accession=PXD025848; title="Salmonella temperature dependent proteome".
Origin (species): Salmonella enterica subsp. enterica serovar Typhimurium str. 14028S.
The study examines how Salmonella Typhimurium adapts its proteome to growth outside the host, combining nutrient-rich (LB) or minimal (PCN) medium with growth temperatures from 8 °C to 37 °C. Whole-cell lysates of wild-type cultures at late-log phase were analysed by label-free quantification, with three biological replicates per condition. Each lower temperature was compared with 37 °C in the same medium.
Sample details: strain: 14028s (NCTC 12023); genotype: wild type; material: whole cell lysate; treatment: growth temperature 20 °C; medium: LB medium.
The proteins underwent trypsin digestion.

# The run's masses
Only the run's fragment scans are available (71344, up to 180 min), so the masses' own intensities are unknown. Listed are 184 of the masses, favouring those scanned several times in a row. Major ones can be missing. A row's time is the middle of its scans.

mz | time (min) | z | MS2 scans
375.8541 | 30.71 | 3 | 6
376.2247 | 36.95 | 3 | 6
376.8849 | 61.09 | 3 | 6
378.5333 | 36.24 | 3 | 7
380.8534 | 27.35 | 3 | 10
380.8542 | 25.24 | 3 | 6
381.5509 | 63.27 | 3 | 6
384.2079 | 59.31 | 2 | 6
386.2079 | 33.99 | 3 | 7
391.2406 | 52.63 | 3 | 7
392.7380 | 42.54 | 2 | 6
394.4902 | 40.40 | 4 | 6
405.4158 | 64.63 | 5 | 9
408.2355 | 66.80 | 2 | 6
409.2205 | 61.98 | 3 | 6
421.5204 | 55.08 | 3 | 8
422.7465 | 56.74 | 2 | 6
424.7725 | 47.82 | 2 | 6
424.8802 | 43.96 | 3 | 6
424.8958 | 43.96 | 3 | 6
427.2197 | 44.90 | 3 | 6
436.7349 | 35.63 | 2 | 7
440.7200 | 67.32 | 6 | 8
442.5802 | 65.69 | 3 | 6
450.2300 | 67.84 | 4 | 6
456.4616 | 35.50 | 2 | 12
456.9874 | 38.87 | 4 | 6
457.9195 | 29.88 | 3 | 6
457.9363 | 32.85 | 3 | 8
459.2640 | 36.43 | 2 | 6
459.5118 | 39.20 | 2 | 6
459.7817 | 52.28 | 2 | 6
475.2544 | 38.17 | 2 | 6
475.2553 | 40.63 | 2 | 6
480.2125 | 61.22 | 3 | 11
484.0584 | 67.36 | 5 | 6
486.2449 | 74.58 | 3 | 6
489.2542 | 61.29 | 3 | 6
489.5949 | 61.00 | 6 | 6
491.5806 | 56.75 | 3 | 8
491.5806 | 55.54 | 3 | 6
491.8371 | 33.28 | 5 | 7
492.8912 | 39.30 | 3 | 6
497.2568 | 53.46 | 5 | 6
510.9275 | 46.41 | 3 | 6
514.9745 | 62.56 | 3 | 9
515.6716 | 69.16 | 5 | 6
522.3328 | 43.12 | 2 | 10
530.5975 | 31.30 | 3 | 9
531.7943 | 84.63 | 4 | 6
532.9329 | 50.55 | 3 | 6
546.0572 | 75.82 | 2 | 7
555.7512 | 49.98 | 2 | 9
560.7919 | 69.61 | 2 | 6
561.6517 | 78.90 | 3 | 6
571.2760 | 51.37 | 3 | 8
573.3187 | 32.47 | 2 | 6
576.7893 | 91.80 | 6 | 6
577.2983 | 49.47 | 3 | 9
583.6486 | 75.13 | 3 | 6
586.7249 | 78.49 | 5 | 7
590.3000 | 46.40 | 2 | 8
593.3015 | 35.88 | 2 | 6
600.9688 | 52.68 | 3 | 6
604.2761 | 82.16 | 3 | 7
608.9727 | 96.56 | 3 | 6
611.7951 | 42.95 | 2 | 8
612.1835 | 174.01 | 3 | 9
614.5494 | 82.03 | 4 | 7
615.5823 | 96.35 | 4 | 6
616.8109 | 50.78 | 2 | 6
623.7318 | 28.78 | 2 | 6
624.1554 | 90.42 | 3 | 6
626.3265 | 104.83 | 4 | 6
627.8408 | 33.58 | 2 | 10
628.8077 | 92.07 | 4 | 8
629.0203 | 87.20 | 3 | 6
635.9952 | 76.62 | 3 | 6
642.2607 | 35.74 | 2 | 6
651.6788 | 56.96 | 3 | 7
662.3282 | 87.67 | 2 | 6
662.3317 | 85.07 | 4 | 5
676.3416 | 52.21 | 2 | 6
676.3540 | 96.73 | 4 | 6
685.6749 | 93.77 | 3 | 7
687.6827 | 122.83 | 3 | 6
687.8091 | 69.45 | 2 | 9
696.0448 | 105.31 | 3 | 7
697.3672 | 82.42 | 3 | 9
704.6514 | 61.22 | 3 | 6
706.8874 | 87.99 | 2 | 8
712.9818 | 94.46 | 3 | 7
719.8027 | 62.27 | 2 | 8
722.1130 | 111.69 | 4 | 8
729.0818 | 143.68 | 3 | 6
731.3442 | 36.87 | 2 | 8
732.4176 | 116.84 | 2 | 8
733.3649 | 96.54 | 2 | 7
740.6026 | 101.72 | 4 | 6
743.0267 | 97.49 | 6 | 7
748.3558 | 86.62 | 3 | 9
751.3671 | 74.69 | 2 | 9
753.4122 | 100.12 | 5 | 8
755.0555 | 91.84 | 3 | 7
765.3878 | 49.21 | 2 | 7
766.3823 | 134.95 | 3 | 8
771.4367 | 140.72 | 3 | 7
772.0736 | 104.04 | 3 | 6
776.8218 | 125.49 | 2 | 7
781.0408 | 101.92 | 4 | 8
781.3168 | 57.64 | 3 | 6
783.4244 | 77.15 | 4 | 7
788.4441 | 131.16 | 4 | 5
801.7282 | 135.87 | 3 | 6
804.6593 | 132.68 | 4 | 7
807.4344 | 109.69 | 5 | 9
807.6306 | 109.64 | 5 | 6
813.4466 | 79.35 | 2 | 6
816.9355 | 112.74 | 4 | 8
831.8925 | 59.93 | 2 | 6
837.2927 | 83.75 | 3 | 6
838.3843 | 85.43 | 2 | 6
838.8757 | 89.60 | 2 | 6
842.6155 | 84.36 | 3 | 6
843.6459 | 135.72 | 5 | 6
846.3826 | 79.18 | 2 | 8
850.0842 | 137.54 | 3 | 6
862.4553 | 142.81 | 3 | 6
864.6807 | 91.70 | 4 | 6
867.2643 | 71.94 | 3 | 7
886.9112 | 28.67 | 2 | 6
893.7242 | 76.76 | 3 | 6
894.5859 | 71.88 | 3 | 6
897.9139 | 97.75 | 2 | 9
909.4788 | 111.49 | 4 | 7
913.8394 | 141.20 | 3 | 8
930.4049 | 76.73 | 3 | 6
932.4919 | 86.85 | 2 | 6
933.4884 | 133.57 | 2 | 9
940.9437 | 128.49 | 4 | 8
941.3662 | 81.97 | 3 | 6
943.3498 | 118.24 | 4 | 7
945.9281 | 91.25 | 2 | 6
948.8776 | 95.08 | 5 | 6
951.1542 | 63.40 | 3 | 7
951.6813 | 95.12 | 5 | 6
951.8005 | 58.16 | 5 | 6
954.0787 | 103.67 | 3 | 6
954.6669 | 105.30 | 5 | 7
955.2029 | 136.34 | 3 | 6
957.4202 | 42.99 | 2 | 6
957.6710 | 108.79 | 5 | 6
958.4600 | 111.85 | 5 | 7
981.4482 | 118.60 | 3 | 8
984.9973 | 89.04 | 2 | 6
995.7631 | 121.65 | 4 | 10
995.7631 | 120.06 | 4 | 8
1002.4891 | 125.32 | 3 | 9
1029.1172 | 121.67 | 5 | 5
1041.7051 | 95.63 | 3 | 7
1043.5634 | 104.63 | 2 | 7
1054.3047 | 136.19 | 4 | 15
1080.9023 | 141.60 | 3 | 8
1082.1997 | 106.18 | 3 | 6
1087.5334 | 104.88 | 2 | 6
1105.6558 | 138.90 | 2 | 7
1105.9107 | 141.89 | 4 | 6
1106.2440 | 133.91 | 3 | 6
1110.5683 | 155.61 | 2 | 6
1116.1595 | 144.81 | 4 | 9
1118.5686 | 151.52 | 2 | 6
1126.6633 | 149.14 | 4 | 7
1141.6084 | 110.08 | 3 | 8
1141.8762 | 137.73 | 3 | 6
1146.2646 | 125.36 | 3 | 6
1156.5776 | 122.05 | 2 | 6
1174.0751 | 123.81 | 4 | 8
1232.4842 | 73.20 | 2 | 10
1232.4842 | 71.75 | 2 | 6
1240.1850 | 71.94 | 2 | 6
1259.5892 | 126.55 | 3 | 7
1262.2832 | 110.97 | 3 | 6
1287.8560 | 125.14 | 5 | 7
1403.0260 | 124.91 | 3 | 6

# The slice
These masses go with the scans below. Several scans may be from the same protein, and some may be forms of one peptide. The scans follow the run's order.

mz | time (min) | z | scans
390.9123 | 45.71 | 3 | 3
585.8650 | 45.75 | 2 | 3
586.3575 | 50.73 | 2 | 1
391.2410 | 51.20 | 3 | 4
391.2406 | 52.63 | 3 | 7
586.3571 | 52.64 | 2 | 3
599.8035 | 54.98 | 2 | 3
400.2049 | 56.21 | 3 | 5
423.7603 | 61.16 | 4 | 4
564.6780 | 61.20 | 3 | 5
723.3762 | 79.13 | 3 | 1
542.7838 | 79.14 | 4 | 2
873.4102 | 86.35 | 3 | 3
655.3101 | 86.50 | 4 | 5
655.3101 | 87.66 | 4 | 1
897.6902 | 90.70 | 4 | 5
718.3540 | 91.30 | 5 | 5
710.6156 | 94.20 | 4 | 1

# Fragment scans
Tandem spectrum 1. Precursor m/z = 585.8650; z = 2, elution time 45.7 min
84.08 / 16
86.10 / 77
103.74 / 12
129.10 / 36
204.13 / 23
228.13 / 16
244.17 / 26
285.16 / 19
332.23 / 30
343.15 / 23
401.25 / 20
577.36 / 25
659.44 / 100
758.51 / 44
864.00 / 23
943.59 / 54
Assignments:
mz,ion
659.44,y6
86.10,Imm-L/I
943.59,y9
758.51,y7
129.10,y1-18
332.23,y3
204.13,y2
285.16,b3
84.08,Imm-K-17
228.13,b2
Top candidate: INGQVITIKGK
Assignment confidence: confident

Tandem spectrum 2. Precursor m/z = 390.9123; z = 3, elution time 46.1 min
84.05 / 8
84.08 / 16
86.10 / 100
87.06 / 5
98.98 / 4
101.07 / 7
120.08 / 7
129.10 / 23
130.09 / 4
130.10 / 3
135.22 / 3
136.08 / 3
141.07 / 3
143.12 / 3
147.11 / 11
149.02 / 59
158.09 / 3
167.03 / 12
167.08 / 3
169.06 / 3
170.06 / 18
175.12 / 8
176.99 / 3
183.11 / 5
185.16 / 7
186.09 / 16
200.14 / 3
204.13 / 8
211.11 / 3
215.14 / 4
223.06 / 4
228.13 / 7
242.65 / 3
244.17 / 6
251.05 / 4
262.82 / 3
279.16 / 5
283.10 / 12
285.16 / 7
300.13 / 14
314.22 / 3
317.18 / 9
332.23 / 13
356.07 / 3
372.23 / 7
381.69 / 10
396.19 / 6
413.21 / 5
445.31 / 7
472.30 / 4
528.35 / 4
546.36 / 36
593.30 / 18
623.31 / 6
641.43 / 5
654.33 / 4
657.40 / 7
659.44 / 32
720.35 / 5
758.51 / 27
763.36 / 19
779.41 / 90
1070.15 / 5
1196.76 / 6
The same neutral mass as scan 1, at another charge and at about the same time. Recurring here: that scan's b2, b3, y2, y3, y6 and y7.
Assignments:
mz,ion
86.10,Imm-L/I
546.36,y5
659.44,y6
758.51,y7
129.10,y1-18
84.08,Imm-K-17
300.13,int(NGQ)
332.23,y3
147.11,y1
204.13,y2
84.05,Imm-Q-17
285.16,b3
228.13,b2
445.31,y4
101.07,Imm-Q
396.19,b4-17
87.06,Imm-N
413.21,b4
641.43,y6-18
528.35,y5-18
472.30,y9(2+)
130.09,y1-17
314.22,y3-18
200.14,a2
211.11,b2-17
Top candidate: INGQVITIKGK
Assignment confidence: confident

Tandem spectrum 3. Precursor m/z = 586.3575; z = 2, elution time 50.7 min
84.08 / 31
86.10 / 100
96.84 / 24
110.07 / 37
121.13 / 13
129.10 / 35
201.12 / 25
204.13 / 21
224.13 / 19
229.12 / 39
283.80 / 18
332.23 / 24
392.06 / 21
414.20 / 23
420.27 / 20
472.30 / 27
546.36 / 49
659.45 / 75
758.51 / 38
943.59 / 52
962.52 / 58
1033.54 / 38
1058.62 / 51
Relative to scan 1, this peptide measures about 0.98 Da heavier. Shared peaks include scan 1's y2, y3, y6, y7 and y9. Shifted by that mass: that scan's b2 to 229.12.
Assignments:
mz,ion
86.10,Imm-L/I
659.45,y6
943.59,y9
1058.62,y10
546.36,y5
229.12,b2
758.51,y7
129.10,y1-18
84.08,Imm-K-17
472.30,y9(2+)
201.12,a2
332.23,y3
414.20,b4
204.13,y2
Top candidate: IN(deam)GQVITIKGK
Assignment confidence: confident

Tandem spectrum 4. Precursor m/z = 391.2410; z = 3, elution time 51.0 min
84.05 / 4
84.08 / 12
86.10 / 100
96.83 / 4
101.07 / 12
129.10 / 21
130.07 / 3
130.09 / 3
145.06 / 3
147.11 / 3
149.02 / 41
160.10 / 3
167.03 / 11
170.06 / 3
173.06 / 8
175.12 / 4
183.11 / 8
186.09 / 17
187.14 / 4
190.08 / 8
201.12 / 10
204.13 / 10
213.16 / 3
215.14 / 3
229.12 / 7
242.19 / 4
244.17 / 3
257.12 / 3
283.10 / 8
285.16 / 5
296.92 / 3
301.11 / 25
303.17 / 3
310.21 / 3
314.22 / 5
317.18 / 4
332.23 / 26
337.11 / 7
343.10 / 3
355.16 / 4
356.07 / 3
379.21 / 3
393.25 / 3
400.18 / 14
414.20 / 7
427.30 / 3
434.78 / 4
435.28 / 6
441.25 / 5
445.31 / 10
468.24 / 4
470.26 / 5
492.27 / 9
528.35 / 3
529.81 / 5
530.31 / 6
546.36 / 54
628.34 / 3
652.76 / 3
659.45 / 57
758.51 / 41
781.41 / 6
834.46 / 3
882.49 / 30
Same neutral mass as scan 3, in a different charge state and at about the same time. Shared peaks include that scan's b2, b4, y2, y3, y5, y6 and y7.
Assignments:
mz,ion
86.10,Imm-L/I
659.45,y6
546.36,y5
758.51,y7
332.23,y3
301.11,int(N(deam)GQ)
129.10,y1-18
186.09,int(GQ)
400.18,int(N(deam)GQV)
84.08,Imm-K-17
101.07,Imm-Q
445.31,y4
204.13,y2
201.12,a2
173.06,int(N(deam)G)
229.12,b2
414.20,b4
435.28,y8-17(2+)
285.16,int(GQV)
314.22,y3-18
529.81,y10(2+)
187.14,int(IT-28)
434.78,y8-18(2+)
242.19,int(IK)
84.05,Imm-Q-17
147.11,y1
130.09,y1-17
145.06,int(N(deam)G-28)
528.35,y5-18
215.14,int(IT)
213.16,int(VI)
Top candidate: IN(deam)GQVITIKGK
Assignment confidence: confident

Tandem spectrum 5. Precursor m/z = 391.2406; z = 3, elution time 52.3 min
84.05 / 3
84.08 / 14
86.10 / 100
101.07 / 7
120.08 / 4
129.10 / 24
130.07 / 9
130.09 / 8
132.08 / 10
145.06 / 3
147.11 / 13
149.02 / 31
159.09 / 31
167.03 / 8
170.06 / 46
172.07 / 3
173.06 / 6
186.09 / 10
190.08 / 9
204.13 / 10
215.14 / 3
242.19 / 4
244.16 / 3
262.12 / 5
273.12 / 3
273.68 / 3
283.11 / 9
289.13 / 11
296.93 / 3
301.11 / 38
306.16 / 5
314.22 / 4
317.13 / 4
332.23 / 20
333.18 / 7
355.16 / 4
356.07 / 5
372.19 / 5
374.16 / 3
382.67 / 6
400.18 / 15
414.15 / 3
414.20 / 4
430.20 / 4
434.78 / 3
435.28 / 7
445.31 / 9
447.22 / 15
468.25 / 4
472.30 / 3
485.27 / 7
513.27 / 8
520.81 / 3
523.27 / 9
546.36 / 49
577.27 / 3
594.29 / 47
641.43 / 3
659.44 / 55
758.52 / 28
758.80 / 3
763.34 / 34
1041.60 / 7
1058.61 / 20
The same neutral mass as scan 3, in a different charge state, but 2 min later. Recurring here: scan 3's b4, y2, y3, y5, y6, y7, y9(2+) and y10.
Assignments:
mz,ion
86.10,Imm-L/I
659.44,y6
546.36,y5
301.11,int(N(deam)GQ)
758.52,y7
129.10,y1-18
1058.61,y10
332.23,y3
400.18,int(N(deam)GQV)
84.08,Imm-K-17
147.11,y1
204.13,y2
186.09,int(GQ)
445.31,y4
130.09,y1-17
513.27,b5
101.07,Imm-Q
1041.60,y10-17
485.27,a5
173.06,int(N(deam)G)
414.20,b4
242.19,int(IK)
314.22,y3-18
84.05,Imm-Q-17
145.06,int(N(deam)G-28)
641.43,y6-18
215.14,int(IT)
273.68,y5(2+)
434.78,y8-18(2+)
520.81,y10-18(2+)
472.30,y9(2+)
Top candidate: IN(deam)GQVITIKGK
Assignment confidence: confident

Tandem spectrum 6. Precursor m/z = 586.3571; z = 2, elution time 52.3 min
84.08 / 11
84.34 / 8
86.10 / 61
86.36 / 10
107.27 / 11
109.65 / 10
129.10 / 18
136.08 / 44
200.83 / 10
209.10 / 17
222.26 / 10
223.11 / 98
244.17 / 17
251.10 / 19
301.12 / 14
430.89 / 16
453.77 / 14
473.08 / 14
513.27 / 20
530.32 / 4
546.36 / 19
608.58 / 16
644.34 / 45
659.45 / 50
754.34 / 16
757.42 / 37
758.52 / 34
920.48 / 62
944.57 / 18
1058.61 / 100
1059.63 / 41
Same neutral mass as scan 5, at another charge and at about the same time. The peaks in common include that scan's b5, y5, y6, y7 and y10.
Assignments:
mz,ion
1058.61,y10
86.10,Imm-L/I
659.45,y6
758.52,y7
513.27,b5
546.36,y5
129.10,y1-18
301.12,int(N(deam)GQ)
84.08,Imm-K-17
Top candidate: IN(deam)GQVITIKGK
Assignment confidence: likely
Not ruled out: INGQ(deam)VITIKGK (unlikely)

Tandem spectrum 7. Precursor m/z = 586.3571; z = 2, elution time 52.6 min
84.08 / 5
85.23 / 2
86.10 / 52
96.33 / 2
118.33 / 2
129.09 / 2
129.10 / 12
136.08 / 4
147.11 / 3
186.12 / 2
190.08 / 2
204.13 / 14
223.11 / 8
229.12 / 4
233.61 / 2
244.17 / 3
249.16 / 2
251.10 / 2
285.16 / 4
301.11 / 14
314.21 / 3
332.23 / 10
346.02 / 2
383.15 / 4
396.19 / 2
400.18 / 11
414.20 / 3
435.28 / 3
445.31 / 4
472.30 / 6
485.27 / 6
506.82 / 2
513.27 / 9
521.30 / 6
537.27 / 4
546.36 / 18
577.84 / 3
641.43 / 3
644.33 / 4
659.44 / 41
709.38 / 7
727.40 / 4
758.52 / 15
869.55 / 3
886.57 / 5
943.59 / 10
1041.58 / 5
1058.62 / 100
The same neutral mass as scan 5, at another charge and at about the same time. Shared peaks include that scan's y2, y3, y4, y5, y6, y7, y9(2+) and y10.
Assignments:
mz,ion
1058.62,y10
86.10,Imm-L/I
659.44,y6
546.36,y5
758.52,y7
301.11,int(N(deam)GQ)
204.13,y2
129.10,y1-18
400.18,int(N(deam)GQV)
332.23,y3
943.59,y9
513.27,b5
709.38,b7-18
521.30,y10-17(2+)
485.27,a5
472.30,y9(2+)
84.08,Imm-K-17
886.57,y8
445.31,y4
229.12,b2
727.40,b7
285.16,int(GQV)
869.55,y8-17
641.43,y6-18
414.20,b4
435.28,y8-17(2+)
577.84,p-17(2+)
147.11,y1
186.12,y2-18
396.19,b4-18
Top candidate: IN(deam)GQVITIKGK
Assignment confidence: confident

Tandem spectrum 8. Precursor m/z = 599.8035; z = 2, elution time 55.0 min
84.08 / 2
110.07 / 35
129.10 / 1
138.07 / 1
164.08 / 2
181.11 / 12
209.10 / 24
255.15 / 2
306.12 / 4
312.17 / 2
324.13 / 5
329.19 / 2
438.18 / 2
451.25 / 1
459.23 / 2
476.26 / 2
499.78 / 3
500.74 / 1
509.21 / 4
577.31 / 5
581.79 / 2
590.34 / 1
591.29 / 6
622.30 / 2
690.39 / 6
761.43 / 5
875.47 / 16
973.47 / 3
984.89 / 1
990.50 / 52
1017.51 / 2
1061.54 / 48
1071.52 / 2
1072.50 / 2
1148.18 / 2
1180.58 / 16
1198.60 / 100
Assignments:
mz,ion
1198.60,p
990.50,y9
1061.54,y10
110.07,Imm-H
209.10,b2
875.47,y8
181.11,a2
591.29,p-17(2+)
690.39,y6
324.13,b3
761.43,y7
577.31,y5
306.12,b3-18
509.21,b5
973.47,y9-17
329.19,y3
312.17,y3-17
476.26,y4
438.18,b4
255.15,y2-17
622.30,b6
459.23,y4-17
Top candidate: HADNALTFGPR
Assignment confidence: confident

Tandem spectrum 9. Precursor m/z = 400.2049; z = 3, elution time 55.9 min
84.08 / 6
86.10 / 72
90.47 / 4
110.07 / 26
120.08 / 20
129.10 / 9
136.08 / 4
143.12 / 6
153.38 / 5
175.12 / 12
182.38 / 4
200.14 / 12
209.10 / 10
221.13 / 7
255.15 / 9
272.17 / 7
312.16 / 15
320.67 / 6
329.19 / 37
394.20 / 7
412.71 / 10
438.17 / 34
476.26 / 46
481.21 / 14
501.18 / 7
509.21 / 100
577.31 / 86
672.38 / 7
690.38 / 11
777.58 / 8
The same neutral mass as scan 8, at another charge. The peaks in common include that scan's b2, b4, b5, y3, y4 and y5.
Assignments:
mz,ion
509.21,b5
577.31,y5
86.10,Imm-L/I
476.26,y4
329.19,y3
438.17,b4
110.07,Imm-H
120.08,Imm-F
312.16,y3-17
481.21,a5
175.12,y1
209.10,b2
255.15,y2-17
272.17,y2
672.38,y6-18
394.20,p-18(3+)
Top candidate: HADNALTFGPR
Assignment confidence: confident

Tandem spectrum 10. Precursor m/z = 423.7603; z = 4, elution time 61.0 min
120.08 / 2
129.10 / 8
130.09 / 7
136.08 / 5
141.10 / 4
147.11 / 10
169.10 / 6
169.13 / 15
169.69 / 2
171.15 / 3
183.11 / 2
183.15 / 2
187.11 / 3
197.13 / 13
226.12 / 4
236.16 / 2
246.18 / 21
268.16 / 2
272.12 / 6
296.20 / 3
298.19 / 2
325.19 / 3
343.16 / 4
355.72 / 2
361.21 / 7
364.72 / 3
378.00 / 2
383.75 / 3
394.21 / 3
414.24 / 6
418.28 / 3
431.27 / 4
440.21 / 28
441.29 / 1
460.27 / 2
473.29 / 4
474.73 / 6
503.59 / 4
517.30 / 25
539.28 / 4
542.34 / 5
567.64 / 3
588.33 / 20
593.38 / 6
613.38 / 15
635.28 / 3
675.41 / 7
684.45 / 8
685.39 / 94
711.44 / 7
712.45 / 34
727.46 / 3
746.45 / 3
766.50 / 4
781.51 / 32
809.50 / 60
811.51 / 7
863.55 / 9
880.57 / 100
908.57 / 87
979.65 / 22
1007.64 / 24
Assignments:
mz,ion
880.57,a9
685.39,y7
908.57,b9
809.50,b8
781.51,a8
440.21,int(PAGVD)
517.30,y5
1007.64,b10
246.18,y2
588.33,y6
169.13,int(PV-28)
613.38,b6
197.13,int(PV)
147.11,y1
129.10,y1-18
361.21,y3
130.09,y1-17
675.41,y14(2+)
169.10,int(AP)
272.12,int(GVD)
414.24,b4
542.34,b5
539.28,int(PAGVDV)
141.10,int(AP-28)
226.12,int(PAG)
343.16,int(AGVD)
296.20,int(PVV)
325.19,int(VPAG)
460.27,y4
298.19,b6-18(2+)
268.16,int(APV)
355.72,b7(2+)
Top candidate: SRVAKAPVVVPAGVDVK
Assignment confidence: confident

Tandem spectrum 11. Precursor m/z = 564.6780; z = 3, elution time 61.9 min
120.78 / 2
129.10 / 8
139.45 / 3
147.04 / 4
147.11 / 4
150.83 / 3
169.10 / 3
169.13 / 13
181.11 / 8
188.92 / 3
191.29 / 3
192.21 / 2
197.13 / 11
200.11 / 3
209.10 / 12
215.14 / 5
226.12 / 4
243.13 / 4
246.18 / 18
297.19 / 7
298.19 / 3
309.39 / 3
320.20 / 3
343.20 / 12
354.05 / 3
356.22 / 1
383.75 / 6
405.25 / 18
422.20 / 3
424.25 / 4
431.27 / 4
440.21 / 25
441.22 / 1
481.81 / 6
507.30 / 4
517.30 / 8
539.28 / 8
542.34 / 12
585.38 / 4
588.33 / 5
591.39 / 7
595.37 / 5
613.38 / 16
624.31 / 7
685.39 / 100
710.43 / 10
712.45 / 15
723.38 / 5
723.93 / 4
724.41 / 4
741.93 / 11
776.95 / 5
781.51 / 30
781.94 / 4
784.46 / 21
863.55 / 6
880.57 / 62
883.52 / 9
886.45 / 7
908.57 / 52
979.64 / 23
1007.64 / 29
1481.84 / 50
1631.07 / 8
The same neutral mass as scan 10, at another charge. Recurring here: scan 10's b6, b9, b10, y1, y2, y5, y6 and y7.
Assignments:
mz,ion
685.39,y7
880.57,a9
908.57,b9
1007.64,b10
440.21,int(PAGVD)
979.64,a10
784.46,y8
246.18,y2
405.25,b8(2+)
613.38,b6
169.13,int(PV-28)
343.20,y7(2+)
542.34,b5
197.13,int(PV)
710.43,b7
883.52,y9
181.11,y3(2+)
539.28,int(PAGVDV)
517.30,y5
129.10,y1-18
297.19,int(KAP)
595.37,b6-18
588.33,y6
147.11,y1
723.93,b15(2+)
585.38,a6
226.12,int(PAG)
169.10,int(AP)
298.19,b6-18(2+)
Top candidate: SRVAKAPVVVPAGVDVK
Assignment confidence: confident

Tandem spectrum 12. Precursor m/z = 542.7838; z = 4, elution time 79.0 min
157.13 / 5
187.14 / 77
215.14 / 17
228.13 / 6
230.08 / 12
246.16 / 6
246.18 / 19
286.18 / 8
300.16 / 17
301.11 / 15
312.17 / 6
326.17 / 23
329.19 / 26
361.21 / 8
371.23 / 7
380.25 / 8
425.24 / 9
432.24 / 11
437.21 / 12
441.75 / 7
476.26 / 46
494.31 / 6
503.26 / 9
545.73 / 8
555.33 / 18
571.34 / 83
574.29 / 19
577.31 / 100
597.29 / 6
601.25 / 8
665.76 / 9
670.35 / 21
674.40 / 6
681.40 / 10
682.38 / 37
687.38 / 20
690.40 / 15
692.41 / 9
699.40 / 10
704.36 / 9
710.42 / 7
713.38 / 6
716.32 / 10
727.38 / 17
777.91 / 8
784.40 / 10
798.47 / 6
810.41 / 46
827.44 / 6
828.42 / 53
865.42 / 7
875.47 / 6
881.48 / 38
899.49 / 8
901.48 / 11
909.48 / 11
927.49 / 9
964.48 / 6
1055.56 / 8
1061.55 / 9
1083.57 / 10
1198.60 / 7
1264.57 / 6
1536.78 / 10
Relative to scan 9, this peptide measures about 969.51 Da heavier. Shared peaks include scan 9's y3, y4 and y5.
Assignments:
mz,ion
577.31,y5
187.14,a2
476.26,y4
329.19,y3
300.16,int(AVE)
215.14,b2
690.40,y6
301.11,int(NDA)
1536.78,y14-18
1061.55,y10
777.91,y14(2+)
286.18,int(ALT)
1198.60,y11
827.44,y15(2+)
713.38,y13(2+)
312.17,y3-17
597.29,b6-17
875.47,y8
Top candidate: TLNDAVEVKHADNALTFGPR
Assignment confidence: confident

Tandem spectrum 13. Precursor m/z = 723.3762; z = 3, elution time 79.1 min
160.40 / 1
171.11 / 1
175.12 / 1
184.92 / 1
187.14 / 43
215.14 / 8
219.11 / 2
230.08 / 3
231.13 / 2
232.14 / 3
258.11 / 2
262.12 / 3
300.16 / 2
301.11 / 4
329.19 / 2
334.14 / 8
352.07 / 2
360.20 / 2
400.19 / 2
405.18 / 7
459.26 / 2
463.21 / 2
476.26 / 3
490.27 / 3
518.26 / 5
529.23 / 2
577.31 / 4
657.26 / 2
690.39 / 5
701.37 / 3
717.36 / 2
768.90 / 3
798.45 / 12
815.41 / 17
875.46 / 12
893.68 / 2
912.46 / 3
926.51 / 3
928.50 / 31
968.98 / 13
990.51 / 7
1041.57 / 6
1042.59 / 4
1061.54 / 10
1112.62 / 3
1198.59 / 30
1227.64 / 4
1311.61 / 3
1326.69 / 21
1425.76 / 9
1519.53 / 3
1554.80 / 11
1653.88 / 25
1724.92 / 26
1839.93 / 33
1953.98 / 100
The same neutral mass as scan 12, in a different charge state and at about the same time. The peaks in common include scan 12's b2, y3, y4, y5, y6, y8, y10 and y11.
Assignments:
mz,ion
1953.98,y18
187.14,a2
1839.93,b17
1198.59,y11
1724.92,y16
1653.88,y15
1326.69,y12
968.98,y18-17(2+)
875.46,y8
1554.80,y14
1061.54,y10
1425.76,y13
215.14,b2
990.51,y9
690.39,y6
301.11,int(NDA)
577.31,y5
230.08,int(ND)
768.90,y14-18(2+)
476.26,y4
300.16,int(AVE)
329.19,y3
717.36,p-18(3+)
400.19,int(NDAV)
171.11,int(AV)
175.12,y1
Top candidate: TLNDAVEVKHADNALTFGPR
Assignment confidence: confident
Probable second peptide in the scan: FADAIINNQVQGR, 2+, precursor 723.38. Ions: b2 219.11, y2 232.14, b3 334.14, y3 360.20, b4 405.18, y4 459.26, b5 518.26, y6 701.37, y7 815.41, y8 928.50, y10 1112.62, y11 1227.64

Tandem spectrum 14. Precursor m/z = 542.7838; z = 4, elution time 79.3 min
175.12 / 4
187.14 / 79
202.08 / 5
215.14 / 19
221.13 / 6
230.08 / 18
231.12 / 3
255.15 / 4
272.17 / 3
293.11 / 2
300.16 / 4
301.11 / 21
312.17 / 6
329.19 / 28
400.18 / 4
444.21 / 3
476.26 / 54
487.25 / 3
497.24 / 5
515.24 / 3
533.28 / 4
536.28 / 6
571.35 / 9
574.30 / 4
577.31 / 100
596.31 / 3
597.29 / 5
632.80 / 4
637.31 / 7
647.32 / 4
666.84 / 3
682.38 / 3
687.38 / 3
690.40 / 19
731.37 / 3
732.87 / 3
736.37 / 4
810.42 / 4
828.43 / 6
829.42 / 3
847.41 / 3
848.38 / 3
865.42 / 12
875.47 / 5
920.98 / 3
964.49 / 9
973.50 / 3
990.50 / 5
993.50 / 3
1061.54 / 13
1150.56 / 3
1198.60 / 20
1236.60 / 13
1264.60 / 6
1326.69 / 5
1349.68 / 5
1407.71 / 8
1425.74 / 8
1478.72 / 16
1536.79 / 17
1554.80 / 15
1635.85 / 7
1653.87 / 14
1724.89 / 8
The same precursor as scan 12 and at about the same time. Recurring here: that scan's b2, y3, y4, y5, y6, y8, y10 and y11.
Assignments:
mz,ion
577.31,y5
187.14,a2
476.26,y4
329.19,y3
301.11,int(NDA)
1198.60,y11
690.40,y6
215.14,b2
230.08,int(ND)
1536.79,y14-18
1478.72,b14
1554.80,y14
1653.87,y15
1061.54,y10
1724.89,y16
1425.74,y13
1635.85,y15-18
312.17,y3-17
1326.69,y12
875.47,y8
990.50,y9
497.24,b5-18
202.08,int(ND-28)
597.29,b6-17
400.18,int(NDAV)
255.15,y2-17
175.12,y1
300.16,int(AVE)
647.32,b12(2+)
272.17,y2
444.21,b4
515.24,b5
596.31,b6-18
487.25,a5
Top candidate: TLNDAVEVKHADNALTFGPR
Assignment confidence: confident

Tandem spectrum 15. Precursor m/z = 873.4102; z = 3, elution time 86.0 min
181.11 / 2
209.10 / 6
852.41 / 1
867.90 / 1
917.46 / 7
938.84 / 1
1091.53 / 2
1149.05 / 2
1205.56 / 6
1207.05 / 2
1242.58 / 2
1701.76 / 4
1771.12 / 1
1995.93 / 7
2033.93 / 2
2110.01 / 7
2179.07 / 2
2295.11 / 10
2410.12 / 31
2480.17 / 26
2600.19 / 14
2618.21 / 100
Compared with scan 8, this peptide measures about 1419.62 Da heavier. Recurring here: that scan's b2. Shifted by that mass: scan 8's y6 to 2110.01 (y20 here), y8 to 2295.11 (y22 here), y9 to 2410.12 (y23 here).
Assignments:
mz,ion
2618.21,p
2410.12,y23
2295.11,y22
917.46,y9
2110.01,y20
209.10,b2
1205.56,y23(2+)
1701.76,b16
181.11,a2
852.41,b8-18
Top candidate: HADNALTFGPRDGYADGWAQAGTAR
Assignment confidence: possible

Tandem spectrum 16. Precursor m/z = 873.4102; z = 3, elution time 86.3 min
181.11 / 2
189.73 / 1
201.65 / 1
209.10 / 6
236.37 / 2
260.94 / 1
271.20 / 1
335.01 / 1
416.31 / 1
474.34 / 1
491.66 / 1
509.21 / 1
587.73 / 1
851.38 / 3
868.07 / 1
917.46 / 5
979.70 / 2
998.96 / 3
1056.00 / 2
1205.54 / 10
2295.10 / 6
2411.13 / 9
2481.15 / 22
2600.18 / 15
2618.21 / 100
Relative to scan 8, the neutral mass is about 1419.62 Da heavier. Recurring here: that scan's b2 and b5. Moved by the same mass: scan 8's y8 to 2295.10 (y22 here), y10 to 2481.15 (y24 here).
Assignments:
mz,ion
2618.21,p
2481.15,y24
1205.54,y23(2+)
2295.10,y22
209.10,b2
917.46,y9
998.96,y19(2+)
851.38,b16(2+)
181.11,a2
509.21,b5
Top candidate: HADNALTFGPRDGYADGWAQAGTAR
Assignment confidence: probable

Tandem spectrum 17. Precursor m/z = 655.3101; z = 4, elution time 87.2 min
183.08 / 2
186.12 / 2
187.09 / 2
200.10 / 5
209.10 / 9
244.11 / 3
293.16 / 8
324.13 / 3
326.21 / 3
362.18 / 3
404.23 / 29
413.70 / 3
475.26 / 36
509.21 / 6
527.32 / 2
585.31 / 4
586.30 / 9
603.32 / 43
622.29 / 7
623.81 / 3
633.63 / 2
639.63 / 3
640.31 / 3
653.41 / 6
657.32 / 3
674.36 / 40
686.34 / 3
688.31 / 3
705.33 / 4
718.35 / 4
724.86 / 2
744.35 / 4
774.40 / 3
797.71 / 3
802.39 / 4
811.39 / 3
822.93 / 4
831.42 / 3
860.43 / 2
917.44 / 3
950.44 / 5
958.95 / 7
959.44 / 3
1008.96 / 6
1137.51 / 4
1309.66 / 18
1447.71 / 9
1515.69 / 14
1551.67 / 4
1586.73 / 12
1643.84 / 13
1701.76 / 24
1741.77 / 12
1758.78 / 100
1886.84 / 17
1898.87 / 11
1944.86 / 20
Relative to scan 8, this peptide measures about 1419.62 Da heavier. Shared peaks include that scan's b2, b3, b5 and b6.
Assignments:
mz,ion
1758.78,b17
603.32,y6
674.36,y7
475.26,y5
404.23,y4
1701.76,b16
1944.86,b18
1515.69,b14
1586.73,b15
1741.77,b17-17
209.10,b2
586.30,y6-17
293.16,y6-18(2+)
622.29,b6
509.21,b5
200.10,int(AQ)
705.33,b7-18
585.31,y6-18
324.13,b3
244.11,int(GW)
362.18,b7(2+)
860.43,y8
Top candidate: HADNALTFGPRDGYADGWAQAGTAR
Assignment confidence: confident

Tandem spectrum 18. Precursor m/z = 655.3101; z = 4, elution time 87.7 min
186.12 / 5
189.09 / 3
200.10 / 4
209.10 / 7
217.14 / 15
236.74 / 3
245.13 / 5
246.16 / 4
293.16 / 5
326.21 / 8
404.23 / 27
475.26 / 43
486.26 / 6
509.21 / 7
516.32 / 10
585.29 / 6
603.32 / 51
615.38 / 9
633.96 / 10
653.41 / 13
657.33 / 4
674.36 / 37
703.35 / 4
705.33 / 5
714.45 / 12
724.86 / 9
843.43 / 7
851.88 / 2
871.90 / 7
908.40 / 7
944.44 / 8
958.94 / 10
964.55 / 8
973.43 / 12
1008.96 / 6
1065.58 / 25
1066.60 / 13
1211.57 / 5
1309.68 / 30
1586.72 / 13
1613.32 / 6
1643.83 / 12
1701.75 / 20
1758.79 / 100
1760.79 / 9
The same precursor as scan 17 and at about the same time. Shared peaks include that scan's b5, b15, b16, b17, y4, y5, y6 and y7.
Assignments:
mz,ion
1758.79,b17
603.32,y6
475.26,y5
674.36,y7
404.23,y4
1701.75,b16
1586.72,b15
209.10,b2
509.21,b5
705.33,b7-18
293.16,y6-18(2+)
657.33,y7-17
200.10,int(AQ)
246.16,y2
Top candidate: HADNALTFGPRDGYADGWAQAGTAR
Assignment confidence: probable
Probable second peptide in the scan: IMTSYVVGQALK, 2+, precursor 655.36. Ions: b2 245.13, y5 516.32, y6 615.38, y7 714.45, y9 964.55

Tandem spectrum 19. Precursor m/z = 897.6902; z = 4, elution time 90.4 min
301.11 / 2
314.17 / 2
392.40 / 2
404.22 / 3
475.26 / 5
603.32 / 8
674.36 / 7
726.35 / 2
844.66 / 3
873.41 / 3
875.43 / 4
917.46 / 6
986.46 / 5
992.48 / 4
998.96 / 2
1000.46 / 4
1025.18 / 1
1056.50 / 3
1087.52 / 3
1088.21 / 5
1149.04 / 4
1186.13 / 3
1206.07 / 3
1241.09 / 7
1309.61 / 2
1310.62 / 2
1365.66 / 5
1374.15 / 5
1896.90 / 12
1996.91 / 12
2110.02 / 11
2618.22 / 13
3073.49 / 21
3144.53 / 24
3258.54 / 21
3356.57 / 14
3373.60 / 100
Compared with scan 17, this peptide measures about 969.52 Da heavier. The peaks in common include scan 17's y4, y5, y6 and y7.
Assignments:
mz,ion
3373.60,y32
3144.53,y30
3073.49,y29
3356.57,y32-17
2618.22,y25
1996.91,y19
2110.02,y20
603.32,y6
674.36,y7
1241.09,y24(2+)
917.46,y9
475.26,y5
873.41,y25(3+)
404.22,y4
301.11,int(NDA)
1309.61,y25(2+)
998.96,y19(2+)
1025.18,y29(3+)
Top candidate: TLNDAVEVKHADNALTFGPRDGYADGWAQAGTAR
Assignment confidence: probable

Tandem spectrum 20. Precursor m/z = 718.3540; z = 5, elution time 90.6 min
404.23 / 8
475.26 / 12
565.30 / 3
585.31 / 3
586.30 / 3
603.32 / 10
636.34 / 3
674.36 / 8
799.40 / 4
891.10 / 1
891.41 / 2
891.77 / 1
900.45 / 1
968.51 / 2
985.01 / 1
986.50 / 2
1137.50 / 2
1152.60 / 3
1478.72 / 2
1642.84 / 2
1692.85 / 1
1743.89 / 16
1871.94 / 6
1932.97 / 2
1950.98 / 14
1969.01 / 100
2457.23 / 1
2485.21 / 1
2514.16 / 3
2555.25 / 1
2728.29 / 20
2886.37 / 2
Same neutral mass as scan 19, at another charge and at about the same time. Shared peaks include scan 19's y4, y5, y6 and y7.
Assignments:
mz,ion
2728.29,b26
475.26,y5
603.32,y6
674.36,y7
404.23,y4
585.31,y6-18
586.30,y6-17
1478.72,b14
1692.85,b16
891.10,b25(3+)
2485.21,b23
2457.23,a23
Top candidate: TLNDAVEVKHADNALTFGPRDGYADGWAQAGTAR
Assignment confidence: probable

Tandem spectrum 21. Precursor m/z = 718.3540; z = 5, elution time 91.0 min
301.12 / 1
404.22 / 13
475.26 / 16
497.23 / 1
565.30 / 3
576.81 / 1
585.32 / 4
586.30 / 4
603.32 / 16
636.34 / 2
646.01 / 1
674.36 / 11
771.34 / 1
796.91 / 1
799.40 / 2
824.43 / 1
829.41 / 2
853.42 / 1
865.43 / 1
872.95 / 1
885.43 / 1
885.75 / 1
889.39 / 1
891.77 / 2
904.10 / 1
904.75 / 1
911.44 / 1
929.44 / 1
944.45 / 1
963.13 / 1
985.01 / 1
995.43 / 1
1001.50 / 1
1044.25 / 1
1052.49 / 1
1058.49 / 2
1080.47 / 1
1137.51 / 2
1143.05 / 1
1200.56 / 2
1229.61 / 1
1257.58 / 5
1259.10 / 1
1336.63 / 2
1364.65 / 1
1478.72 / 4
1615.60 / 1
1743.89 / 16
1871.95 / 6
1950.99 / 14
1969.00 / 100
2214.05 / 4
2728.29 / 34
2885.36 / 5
Same precursor as scan 20 and at about the same time. Shared peaks include scan 20's b14, b26, y4, y5, y6 and y7.
Assignments:
mz,ion
2728.29,b26
475.26,y5
603.32,y6
404.22,y4
674.36,y7
586.30,y6-17
1478.72,b14
497.23,b5-18
301.12,int(NDA)
1364.65,b26(2+)
Top candidate: TLNDAVEVKHADNALTFGPRDGYADGWAQAGTAR
Assignment confidence: possible

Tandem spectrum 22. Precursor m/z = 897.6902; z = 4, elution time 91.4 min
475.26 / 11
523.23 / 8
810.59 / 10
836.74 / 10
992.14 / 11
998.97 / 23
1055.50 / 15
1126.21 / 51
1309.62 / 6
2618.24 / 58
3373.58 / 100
The same precursor as scan 19. Shared peaks include that scan's y5, y19(2+), y25, y25(2+) and y32.
Assignments:
mz,ion
3373.58,y32
2618.24,y25
998.97,y19(2+)
1055.50,y20(2+)
475.26,y5
992.14,y28(3+)
1309.62,y25(2+)
Top candidate: TLNDAVEVKHADNALTFGPRDGYADGWAQAGTAR
Assignment confidence: possible

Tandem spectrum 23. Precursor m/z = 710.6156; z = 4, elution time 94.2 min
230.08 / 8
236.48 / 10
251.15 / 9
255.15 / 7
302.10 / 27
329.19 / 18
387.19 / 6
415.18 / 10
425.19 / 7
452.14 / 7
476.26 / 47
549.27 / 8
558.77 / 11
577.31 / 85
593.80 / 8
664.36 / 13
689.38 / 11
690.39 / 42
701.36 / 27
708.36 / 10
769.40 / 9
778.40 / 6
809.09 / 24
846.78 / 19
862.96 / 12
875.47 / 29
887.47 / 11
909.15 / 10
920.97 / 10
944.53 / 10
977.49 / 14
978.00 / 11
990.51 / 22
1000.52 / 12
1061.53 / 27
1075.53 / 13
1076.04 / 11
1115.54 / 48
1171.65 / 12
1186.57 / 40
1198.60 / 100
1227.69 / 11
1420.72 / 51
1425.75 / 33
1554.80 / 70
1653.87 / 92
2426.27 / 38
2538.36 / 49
Relative to scan 13, the neutral mass is about 671.33 Da heavier. Recurring here: scan 13's y6, y8, y9, y10, y11, y13, y14 and y15.
Assignments:
mz,ion
1198.60,y11
1653.87,y15
577.31,y5
1554.80,y14
2538.36,y23
1115.54,b10
476.26,y4
690.39,y6
1186.57,b11
1425.75,y13
875.47,y8
302.10,b3
1061.53,y10
809.09,y22(3+)
990.51,y9
846.78,y23(3+)
329.19,y3
977.49,y18(2+)
1075.53,b20(2+)
1000.52,b9
862.96,y16(2+)
1076.04,y20-17(2+)
415.18,b4
769.40,y14-17(2+)
593.80,b11(2+)
230.08,int(ND)
549.27,b10-18(2+)
255.15,y2-17
387.19,b7(2+)
Top candidate: N(deam)GELTRTLNDAVEVKHADNALTFGPR
Assignment confidence: probable

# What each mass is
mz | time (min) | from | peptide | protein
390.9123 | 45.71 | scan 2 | INGQVITIKGK | rplF
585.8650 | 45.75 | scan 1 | INGQVITIKGK | rplF
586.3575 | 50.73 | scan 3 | IN(deam)GQVITIKGK | rplF
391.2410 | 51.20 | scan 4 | IN(deam)GQVITIKGK | rplF
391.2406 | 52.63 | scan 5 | IN(deam)GQVITIKGK | rplF
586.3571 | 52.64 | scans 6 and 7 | IN(deam)GQVITIKGK | rplF
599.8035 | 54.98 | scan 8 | HADNALTFGPR | rplF
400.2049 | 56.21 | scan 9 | HADNALTFGPR | rplF
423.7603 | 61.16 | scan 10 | SRVAKAPVVVPAGVDVK | rplF
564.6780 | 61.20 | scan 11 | SRVAKAPVVVPAGVDVK | rplF
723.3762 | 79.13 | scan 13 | TLNDAVEVKHADNALTFGPR | rplF
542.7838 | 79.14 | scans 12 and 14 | TLNDAVEVKHADNALTFGPR | rplF
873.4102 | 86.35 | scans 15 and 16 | HADNALTFGPRDGYADGWAQAGTAR | rplF
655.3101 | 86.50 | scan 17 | HADNALTFGPRDGYADGWAQAGTAR | rplF
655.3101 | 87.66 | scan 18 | HADNALTFGPRDGYADGWAQAGTAR | rplF
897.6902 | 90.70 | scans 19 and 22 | TLNDAVEVKHADNALTFGPRDGYADGWAQAGTAR | rplF
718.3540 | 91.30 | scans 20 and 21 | TLNDAVEVKHADNALTFGPRDGYADGWAQAGTAR | rplF
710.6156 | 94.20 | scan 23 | N(deam)GELTRTLNDAVEVKHADNALTFGPR | rplF

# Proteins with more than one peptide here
- Scans 1, 2, 3, 4, 5, 6, 7, 8, 9, 10, 11, 12, 13, 14, 16, 17, 18, 19, 20 and 23: 7 peptides of Large ribosomal subunit protein uL6 (rplF, P66313). These scans cover residues 2-69 of its 177 residues. Scans 15, 21 and 22 may belong here too.